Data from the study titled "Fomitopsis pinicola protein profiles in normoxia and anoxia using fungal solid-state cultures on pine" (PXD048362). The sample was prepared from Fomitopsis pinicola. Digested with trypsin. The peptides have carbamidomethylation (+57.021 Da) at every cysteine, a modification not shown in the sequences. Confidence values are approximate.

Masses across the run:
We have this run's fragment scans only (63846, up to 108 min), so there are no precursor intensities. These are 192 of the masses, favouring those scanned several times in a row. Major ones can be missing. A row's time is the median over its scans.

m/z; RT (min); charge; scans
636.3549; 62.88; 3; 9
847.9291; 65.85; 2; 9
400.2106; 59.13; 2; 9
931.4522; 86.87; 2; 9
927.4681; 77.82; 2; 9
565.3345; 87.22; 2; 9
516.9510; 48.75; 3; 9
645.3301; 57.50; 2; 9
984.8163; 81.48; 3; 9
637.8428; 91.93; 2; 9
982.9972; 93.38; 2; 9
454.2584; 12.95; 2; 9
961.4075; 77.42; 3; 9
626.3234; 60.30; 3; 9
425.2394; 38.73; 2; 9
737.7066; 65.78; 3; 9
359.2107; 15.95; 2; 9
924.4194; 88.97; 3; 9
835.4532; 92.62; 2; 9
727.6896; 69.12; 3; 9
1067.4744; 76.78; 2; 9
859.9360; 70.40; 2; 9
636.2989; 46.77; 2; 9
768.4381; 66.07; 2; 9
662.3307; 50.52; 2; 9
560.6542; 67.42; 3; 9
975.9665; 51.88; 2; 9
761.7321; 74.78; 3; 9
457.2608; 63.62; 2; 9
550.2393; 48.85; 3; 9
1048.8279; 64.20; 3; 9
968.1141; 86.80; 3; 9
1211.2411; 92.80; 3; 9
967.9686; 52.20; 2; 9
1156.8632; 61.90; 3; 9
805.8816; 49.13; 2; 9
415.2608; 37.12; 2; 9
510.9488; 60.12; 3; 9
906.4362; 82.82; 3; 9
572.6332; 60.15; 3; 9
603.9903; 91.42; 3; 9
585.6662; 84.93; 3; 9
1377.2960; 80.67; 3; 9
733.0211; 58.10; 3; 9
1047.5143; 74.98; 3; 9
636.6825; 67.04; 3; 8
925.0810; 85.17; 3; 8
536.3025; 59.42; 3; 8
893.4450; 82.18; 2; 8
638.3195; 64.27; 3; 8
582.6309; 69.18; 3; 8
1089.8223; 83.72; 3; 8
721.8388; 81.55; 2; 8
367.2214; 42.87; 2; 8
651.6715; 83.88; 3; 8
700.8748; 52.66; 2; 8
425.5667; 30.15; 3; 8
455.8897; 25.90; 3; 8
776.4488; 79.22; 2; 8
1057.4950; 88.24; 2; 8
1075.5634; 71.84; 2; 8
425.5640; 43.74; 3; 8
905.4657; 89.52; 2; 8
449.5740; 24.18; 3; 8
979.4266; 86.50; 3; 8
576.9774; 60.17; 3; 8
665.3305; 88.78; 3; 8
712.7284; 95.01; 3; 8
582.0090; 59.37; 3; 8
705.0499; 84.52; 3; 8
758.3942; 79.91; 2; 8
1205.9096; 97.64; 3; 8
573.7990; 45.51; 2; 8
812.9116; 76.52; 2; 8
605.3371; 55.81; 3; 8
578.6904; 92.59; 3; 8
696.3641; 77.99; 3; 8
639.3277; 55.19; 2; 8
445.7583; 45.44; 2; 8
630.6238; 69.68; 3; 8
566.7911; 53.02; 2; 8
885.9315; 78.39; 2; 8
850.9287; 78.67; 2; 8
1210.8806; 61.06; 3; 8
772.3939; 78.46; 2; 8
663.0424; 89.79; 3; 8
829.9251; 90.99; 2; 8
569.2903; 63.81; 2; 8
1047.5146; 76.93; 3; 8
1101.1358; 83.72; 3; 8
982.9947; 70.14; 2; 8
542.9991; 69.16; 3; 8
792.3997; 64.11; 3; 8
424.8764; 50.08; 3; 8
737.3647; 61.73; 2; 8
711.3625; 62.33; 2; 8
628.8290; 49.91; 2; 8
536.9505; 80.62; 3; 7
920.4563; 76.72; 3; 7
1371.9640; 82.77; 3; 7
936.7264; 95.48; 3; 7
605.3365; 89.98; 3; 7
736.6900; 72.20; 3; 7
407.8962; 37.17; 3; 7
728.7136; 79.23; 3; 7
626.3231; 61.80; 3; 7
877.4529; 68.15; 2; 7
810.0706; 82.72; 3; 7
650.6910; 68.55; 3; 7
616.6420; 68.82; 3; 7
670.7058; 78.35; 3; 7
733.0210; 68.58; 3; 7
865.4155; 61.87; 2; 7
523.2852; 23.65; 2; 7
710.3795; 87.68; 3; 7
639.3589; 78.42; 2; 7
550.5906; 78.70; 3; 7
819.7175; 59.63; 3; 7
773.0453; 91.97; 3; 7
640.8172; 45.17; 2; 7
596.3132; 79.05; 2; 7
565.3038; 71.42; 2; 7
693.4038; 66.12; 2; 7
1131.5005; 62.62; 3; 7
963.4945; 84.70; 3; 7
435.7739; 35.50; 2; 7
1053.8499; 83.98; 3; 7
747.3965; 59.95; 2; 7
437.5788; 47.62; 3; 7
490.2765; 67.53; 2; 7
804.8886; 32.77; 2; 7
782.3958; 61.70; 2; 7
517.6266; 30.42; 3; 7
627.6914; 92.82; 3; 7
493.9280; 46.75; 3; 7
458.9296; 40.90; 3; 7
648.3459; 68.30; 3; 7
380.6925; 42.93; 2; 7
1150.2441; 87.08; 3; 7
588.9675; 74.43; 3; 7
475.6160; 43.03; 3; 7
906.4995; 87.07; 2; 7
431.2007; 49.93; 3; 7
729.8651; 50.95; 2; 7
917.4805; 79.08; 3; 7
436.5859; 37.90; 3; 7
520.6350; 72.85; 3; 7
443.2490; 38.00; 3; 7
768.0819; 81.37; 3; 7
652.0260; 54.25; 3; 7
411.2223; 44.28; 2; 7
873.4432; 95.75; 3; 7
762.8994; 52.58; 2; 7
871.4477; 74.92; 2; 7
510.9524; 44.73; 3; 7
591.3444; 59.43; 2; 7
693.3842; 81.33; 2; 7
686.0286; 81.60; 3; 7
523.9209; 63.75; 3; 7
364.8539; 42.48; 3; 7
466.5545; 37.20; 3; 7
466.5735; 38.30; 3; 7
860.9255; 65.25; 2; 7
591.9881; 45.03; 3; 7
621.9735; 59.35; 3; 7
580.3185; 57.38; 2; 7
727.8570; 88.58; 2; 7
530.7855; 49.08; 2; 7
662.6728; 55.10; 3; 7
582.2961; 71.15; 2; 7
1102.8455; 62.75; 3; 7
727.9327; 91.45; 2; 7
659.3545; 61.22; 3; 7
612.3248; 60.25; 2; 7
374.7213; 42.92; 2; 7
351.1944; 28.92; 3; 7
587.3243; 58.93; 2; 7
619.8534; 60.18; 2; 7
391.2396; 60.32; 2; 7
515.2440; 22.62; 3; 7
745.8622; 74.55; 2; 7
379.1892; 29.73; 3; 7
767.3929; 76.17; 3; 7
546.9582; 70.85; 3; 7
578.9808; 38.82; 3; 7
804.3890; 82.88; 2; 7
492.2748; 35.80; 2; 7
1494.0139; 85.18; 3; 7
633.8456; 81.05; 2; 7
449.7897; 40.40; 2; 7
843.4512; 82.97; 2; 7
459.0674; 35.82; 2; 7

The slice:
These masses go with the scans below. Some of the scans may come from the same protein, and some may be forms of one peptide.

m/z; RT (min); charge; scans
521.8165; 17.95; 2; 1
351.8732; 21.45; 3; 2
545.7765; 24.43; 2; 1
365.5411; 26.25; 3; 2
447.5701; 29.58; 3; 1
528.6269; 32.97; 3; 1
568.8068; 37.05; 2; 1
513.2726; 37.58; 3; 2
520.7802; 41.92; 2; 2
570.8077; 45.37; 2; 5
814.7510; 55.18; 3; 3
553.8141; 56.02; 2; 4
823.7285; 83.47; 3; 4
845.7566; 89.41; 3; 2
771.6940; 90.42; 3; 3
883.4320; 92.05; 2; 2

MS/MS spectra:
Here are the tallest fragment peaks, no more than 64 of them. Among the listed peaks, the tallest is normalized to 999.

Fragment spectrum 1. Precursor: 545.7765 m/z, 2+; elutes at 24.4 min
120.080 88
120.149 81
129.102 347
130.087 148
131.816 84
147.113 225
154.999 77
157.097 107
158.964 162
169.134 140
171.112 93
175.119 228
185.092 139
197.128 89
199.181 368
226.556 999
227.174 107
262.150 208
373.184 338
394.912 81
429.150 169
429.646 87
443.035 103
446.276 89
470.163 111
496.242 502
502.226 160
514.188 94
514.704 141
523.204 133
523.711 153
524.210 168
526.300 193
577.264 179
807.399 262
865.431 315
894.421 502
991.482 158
Peaks accounted for:
- y1 +K, 147.113
- y7, 807.399
- y8 +S, 894.421
- y9 +P, 991.482
- y9++, 496.242
- b2 +VP, 197.128
- y1-H2O, 129.102
- y1-NH3, 130.087
- a2, 169.134
Rank 1: VPSTEMEAVK
Probability correct: 0.90
Competing matches: none found

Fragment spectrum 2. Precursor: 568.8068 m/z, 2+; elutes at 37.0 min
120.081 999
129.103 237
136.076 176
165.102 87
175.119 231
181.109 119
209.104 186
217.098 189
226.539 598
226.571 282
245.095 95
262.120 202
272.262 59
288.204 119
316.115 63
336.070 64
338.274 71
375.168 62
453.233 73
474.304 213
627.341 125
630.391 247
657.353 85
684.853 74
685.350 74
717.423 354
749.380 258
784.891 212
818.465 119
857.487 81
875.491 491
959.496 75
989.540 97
Peaks accounted for:
- y1 +R, 175.119
- y2 +I, 288.204
- y4 +SV, 474.304
- y6 +GV, 630.391
- y7 +S, 717.423
- y8 +T, 818.465
- y9 +G, 875.491
- y10 +N, 989.540
- b2 +FN, 262.120
- y9-H2O, 857.487
- b2-NH3, 245.095
- Imm-F, 120.081
Rank 1: FNGTSGVSVIR
Probability correct: 0.99
Competing matches: none found

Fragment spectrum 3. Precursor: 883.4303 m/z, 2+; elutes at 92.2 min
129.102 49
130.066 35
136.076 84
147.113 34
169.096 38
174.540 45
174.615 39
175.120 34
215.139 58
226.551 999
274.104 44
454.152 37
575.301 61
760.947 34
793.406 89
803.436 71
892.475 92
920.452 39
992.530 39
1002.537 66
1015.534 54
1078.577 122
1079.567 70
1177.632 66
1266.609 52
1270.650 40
Peaks accounted for:
- y1 +R, 175.120
- y5, 575.301
- y7 +AF, 793.406
- y8 +V, 892.475
- y10 +SV, 1078.577
- b3 +TGD, 274.104
Rank 1: TGDEWVSVVAFPAMTR
Probability correct: 0.90
Competing matches: none found

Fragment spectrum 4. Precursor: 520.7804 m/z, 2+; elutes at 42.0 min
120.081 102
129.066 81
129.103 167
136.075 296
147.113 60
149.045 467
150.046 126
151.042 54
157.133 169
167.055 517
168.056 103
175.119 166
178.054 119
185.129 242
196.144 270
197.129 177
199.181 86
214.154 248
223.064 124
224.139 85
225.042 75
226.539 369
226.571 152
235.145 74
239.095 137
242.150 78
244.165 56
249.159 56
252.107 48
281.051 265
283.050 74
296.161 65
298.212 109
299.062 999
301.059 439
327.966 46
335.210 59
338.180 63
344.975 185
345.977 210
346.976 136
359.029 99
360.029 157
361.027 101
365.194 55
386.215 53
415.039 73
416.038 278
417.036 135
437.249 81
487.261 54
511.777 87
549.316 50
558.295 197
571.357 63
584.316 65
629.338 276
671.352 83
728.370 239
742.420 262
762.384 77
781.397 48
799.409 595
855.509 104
Peaks accounted for:
- y1 +R, 175.119
- y2 +Y, 338.180
- y3 +V, 437.249
- y4 +F, 584.316
- y5 +S, 671.352
- y6 +G, 728.370
- y7 +A, 799.409
- b2 +QI, 242.150
- y7-H2O, 781.397
- b2-H2O, 224.139
- b3-NH3, 296.161
- a2, 214.154
- parent-H2O++, 511.777
- Imm-F, 120.081
- Imm-Y, 136.075
Rank 1: QIAGSFVYR
Probability correct: 0.99
Competing matches: none found
Probably co-isolated: ALILAATPNR, 2+, precursor 520.32. Ions: b2 185.129, b3 298.212, y3 386.215, y4 487.261, y5 558.295, y6 629.338, y7 742.420, y8 855.509

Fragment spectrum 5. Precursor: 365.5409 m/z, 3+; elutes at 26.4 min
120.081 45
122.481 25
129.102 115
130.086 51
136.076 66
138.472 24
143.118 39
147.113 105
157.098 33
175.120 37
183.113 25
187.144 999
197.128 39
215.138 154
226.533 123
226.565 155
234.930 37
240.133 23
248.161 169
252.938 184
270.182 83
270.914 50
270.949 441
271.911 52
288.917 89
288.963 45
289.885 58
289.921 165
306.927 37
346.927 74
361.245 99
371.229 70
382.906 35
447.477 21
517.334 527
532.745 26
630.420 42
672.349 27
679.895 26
Peaks accounted for: no assignments
Rank 1: no confident match

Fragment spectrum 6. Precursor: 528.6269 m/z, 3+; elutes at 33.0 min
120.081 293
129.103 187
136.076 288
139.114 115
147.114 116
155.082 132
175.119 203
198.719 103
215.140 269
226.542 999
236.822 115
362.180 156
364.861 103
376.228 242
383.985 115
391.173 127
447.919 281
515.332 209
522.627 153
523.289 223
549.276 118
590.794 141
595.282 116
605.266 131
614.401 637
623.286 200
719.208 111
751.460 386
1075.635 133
Peaks accounted for:
- y1 +R, 175.119
- y4 +QVI, 515.332
- y5 +V, 614.401
- y6 +H, 751.460
- y9 +NPI, 1075.635
- y11+++ +HE, 447.919
- b5, 623.286
- b3-H2O, 362.180
- b5-H2O, 605.266
- b10-NH3++, 590.794
- a2, 215.140
- a5, 595.282
- parent-H2O+++, 522.627
Rank 1: EIHENPIHVQVIR
Probability correct: 0.99
Competing matches: none found

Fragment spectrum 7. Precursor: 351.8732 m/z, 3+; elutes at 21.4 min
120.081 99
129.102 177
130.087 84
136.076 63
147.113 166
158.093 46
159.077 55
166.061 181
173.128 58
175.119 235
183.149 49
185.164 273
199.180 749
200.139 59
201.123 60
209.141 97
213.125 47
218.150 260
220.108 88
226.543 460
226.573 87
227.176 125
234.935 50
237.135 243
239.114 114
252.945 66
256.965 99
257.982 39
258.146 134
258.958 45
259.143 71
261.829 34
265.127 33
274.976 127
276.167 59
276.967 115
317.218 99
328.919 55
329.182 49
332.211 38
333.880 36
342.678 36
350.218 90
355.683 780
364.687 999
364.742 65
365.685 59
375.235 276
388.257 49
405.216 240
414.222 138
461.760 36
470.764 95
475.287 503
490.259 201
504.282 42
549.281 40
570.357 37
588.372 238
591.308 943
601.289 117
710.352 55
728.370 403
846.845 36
Peaks accounted for:
- y1 +R, 175.119
- y2 +T, 276.167
- y3 +V, 375.235
- y4 +D, 490.259
- y5 +T, 591.308
- y6 +H, 728.370
- y6++, 364.687
- y7++ +V, 414.222
- y8++ +L, 470.764
- b2 +IL, 227.176
- y1-NH3, 158.093
- y2-NH3, 259.143
- y6-H2O, 710.352
- y6-H2O++, 355.683
- y7-H2O++, 405.216
- y8-H2O++, 461.760
- a2, 199.180
- VT-CO internal, 173.128
- VT internal, 201.123
- VH-CO internal, 209.141
- VH internal, 237.135
- HT internal, 239.114
- LVH internal, 350.218
Rank 1: ILVHTDVTR
Probability correct: 0.99
Competing matches: none found

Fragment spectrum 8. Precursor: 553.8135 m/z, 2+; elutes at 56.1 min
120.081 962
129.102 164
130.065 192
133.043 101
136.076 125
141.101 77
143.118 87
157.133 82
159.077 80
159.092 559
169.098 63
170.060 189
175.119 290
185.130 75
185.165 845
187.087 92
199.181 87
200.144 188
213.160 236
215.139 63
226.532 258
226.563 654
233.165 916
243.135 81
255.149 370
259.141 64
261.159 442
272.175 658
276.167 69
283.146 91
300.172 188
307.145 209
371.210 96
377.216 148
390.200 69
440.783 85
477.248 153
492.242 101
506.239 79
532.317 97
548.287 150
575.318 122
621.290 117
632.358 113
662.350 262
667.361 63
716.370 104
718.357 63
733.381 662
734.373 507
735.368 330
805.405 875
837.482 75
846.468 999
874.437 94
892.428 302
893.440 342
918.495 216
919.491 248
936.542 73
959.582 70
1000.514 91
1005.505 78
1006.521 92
Peaks accounted for:
- y1 +R, 175.119
- y2 +T, 276.167
- y5 +GEL, 575.318
- y6 +S, 662.350
- y7 +A, 733.381
- y8 +I, 846.468
- b2 +FI, 261.159
- b5 +IAS, 532.317
- y2-NH3, 259.141
- y7-NH3, 716.370
- a2, 233.165
- Imm-F, 120.081
Rank 1: FIIASGELTR
Probability correct: 0.99
Competing matches: none found
Probably co-isolated: WLALEDTTR, 2+, precursor 552.79. Ions: b2 300.172, b3 371.210, y3 377.216, y4 492.242, y6 734.373, y7 805.405, y8 918.495

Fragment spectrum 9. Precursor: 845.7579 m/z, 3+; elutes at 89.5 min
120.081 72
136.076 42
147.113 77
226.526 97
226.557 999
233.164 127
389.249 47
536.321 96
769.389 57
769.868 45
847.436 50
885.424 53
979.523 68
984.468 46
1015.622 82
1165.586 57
Peaks accounted for:
- y3 +ITR, 389.249
- y4 +F, 536.321
- y8, 979.523
- y10 +GE, 1165.586
- a2, 233.164
- Imm-F, 120.081
- Imm-Y, 136.076
Rank 1: FISVSSLYTPTSSGESDQIFITR
Probability correct: 0.60
Competing matches: none found

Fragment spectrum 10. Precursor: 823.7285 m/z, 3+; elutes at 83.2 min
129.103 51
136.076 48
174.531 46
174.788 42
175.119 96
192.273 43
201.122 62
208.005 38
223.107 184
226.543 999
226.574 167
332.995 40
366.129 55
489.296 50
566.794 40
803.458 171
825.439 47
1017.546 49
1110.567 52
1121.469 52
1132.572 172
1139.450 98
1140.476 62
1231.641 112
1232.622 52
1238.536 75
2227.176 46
Peaks accounted for:
- y1 +R, 175.119
- y3 +WK, 489.296
- y6 +TNV, 803.458
- y8 +DV, 1017.546
- y9 +D, 1132.572
- y9++, 566.794
- y10 +V, 1231.641
- b3 +SYD, 366.129
- b10, 1139.450
- b11 +V, 1238.536
- b10-H2O, 1121.469
- a2, 223.107
- TV internal, 201.122
- Imm-Y, 136.076
Rank 1: SYDATSHFETVVDDVTNVWKR
Probability correct: 0.90
Competing matches: none found

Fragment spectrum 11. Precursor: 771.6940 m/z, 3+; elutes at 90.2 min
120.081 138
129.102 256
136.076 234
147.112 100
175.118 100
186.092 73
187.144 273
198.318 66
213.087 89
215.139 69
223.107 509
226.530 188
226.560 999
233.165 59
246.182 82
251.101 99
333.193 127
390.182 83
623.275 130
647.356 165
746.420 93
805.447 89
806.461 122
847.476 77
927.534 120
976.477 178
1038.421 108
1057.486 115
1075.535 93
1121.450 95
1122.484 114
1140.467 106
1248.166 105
Against scan 10, the neutral mass is about 156.10 Da lighter. Moved by the same mass: that scan's y3 to 333.193 (y2 here), y6 to 647.356 (y5 here), y9 to 976.477 (y8 here), y10 to 1075.535 (y9 here).
Peaks accounted for:
- y1 +K, 147.112
- y2 +W, 333.193
- y5 +TNV, 647.356
- y6 +V, 746.420
- y8 +DD, 976.477
- y9 +V, 1075.535
- b2 +SY, 251.101
- b9, 1038.421
- y1-H2O, 129.102
- b10-H2O, 1121.450
- a2, 223.107
- Imm-F, 120.081
- Imm-Y, 136.076
Rank 1: SYDATSHFETVVDDVTNVWK
Probability correct: 0.90
Competing matches: none found

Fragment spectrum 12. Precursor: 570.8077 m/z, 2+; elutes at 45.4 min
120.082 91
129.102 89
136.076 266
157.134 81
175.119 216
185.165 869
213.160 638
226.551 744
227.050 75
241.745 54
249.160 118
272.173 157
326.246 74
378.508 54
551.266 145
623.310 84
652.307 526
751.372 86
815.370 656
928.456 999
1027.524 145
Peaks accounted for:
- y1 +R, 175.119
- y5, 551.266
- y6 +T, 652.307
- y7 +Y, 815.370
- y8 +L, 928.456
- y9 +V, 1027.524
- b2 +IV, 213.160
- b3 +L, 326.246
- a2, 185.165
- Imm-Y, 136.076
Rank 1: IVLYTSSMAR
Probability correct: 0.99
Competing matches: none found

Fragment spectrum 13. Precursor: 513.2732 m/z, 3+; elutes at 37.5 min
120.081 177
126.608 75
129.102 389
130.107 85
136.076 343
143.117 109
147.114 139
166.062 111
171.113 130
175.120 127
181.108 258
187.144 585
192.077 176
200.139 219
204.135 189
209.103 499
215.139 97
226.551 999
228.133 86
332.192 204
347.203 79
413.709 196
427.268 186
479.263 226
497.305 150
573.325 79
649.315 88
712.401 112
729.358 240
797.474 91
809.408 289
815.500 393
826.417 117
Peaks accounted for:
- y1 +K, 147.114
- y2 +G, 204.135
- y4 +GA, 332.192
- y5 +F, 479.263
- y7 +SY, 729.358
- y8 +P, 826.417
- y8++, 413.709
- b2 +AK, 200.139
- b4 +QV, 427.268
- b7 +IGD, 712.401
- y1-H2O, 129.102
- Imm-F, 120.081
- Imm-Y, 136.076
Rank 1: AKQVIGDPSYFGAGK
Probability correct: 0.99
Competing matches: none found

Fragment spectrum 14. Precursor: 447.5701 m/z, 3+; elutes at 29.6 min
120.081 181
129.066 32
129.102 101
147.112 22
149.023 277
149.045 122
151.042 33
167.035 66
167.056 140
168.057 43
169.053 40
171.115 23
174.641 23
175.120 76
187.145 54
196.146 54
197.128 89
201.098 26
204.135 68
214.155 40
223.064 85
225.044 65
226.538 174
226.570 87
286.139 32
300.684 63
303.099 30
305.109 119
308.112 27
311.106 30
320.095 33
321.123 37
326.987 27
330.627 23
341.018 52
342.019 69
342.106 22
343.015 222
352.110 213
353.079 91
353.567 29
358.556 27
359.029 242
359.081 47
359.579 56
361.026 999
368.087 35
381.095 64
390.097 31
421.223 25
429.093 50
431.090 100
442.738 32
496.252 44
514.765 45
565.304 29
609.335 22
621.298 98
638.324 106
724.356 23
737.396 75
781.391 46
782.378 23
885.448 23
Peaks accounted for:
- y1 +K, 147.112
- y2 +G, 204.135
- y5 +YRD, 638.324
- y6 +V, 737.396
- y7++ +F, 442.738
- y9++ +GS, 514.765
- y1-H2O, 129.102
- y5-NH3, 621.298
- a2, 214.155
- Imm-F, 120.081
Rank 1: QIAGSFVYRDGK
Probability correct: 0.90
Competing matches: none found

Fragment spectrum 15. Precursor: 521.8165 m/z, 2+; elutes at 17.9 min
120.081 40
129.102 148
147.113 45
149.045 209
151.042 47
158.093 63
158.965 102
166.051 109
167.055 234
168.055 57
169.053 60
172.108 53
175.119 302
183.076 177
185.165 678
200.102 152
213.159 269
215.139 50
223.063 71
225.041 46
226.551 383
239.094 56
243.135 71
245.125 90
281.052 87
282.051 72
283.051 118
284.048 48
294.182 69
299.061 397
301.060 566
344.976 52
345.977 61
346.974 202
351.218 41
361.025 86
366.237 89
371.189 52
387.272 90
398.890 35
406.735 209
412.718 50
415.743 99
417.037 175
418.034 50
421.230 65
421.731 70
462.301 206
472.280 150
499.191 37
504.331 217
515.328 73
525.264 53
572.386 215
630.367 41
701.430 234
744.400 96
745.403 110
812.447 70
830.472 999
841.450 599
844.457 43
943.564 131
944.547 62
Peaks accounted for:
- y1 +R, 175.119
- y3 +VI, 387.272
- y5 +GK, 572.386
- y6 +E, 701.430
- y6++, 351.218
- y7 +E, 830.472
- y7++, 415.743
- y8 +I, 943.564
- y8++, 472.280
- b2 +VI, 213.159
- y1-NH3, 158.093
- y7-H2O, 812.447
- y7-H2O++, 406.735
- a2, 185.165
Rank 1: VIEEGKVIR
Probability correct: 0.99
Competing matches: none found

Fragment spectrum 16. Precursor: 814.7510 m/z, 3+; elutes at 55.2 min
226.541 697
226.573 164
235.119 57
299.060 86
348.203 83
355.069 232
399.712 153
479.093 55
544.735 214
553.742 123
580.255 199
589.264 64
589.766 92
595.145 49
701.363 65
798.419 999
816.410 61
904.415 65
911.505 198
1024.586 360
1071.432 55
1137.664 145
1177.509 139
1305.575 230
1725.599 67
Peaks accounted for:
- y6, 701.363
- y7 +P, 798.419
- y7++, 399.712
- y8 +I, 911.505
- y9 +I, 1024.586
- y10 +I, 1137.664
- b2 +HP, 235.119
- b3 +I, 348.203
- b9, 904.415
- b11++ +DS, 553.742
- b12 +A, 1177.509
- b12++, 589.264
- b13 +Q, 1305.575
- b11-H2O++, 544.735
- b12-H2O++, 580.255
- b12++ isotope, 589.766
Rank 1: HPIPGTDDADSAQIIIPQNQVGR
Probability correct: 0.90
Competing matches: none found

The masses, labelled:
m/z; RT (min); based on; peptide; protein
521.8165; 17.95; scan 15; VIEEGKVIR; Rab GDP dissociation inhibitor (S8G0J5)
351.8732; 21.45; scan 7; ILVHTDVTR; Rab GDP dissociation inhibitor (S8G0J5)
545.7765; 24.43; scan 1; VPSTEMEAVK; Rab GDP dissociation inhibitor (S8G0J5)
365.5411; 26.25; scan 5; unknown; -
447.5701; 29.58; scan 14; QIAGSFVYRDGK; Rab GDP dissociation inhibitor (S8G0J5)
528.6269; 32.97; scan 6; EIHENPIHVQVIR; Cytochrome P450 (S8EJC1)
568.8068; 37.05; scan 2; FNGTSGVSVIR; Cytochrome P450 (S8EJC1)
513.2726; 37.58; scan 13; AKQVIGDPSYFGAGK; Rab GDP dissociation inhibitor (S8G0J5)
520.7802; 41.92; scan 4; QIAGSFVYR; Rab GDP dissociation inhibitor (S8G0J5)
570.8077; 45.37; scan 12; IVLYTSSMAR; Rab GDP dissociation inhibitor (S8G0J5)
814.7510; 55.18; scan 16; HPIPGTDDADSAQIIIPQNQVGR; Rab GDP dissociation inhibitor (S8G0J5)
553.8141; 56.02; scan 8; FIIASGELTR; Rab GDP dissociation inhibitor (S8G0J5)
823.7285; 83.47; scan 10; SYDATSHFETVVDDVTNVWKR; Rab GDP dissociation inhibitor (S8G0J5)
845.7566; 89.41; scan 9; FISVSSLYTPTSSGESDQIFITR (uncertain); Rab GDP dissociation inhibitor (S8G0J5), if the peptide is right
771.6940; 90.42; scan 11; SYDATSHFETVVDDVTNVWK; Rab GDP dissociation inhibitor (S8G0J5)
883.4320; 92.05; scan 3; TGDEWVSVVAFPAMTR; Cytochrome P450 (S8EJC1)

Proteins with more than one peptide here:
- Scans 1, 4, 7, 8, 10, 11, 12, 13, 14, 15 and 16: 11 peptides of Rab GDP dissociation inhibitor (FOMPIDRAFT_1022074, S8G0J5, Fomitopsis schrenkii). These scans cover residues 79-97, 103-114, 118-127, 208-217, 277-291, 300-308, 315-337 and 412-432 of its 449 residues. Scan 9 may belong here too.
- Scans 2, 3 and 6: 3 peptides of Cytochrome P450 (FOMPIDRAFT_1116288, S8EJC1, Fomitopsis schrenkii). These scans cover residues 116-128, 157-172 and 353-363 of its 502 residues.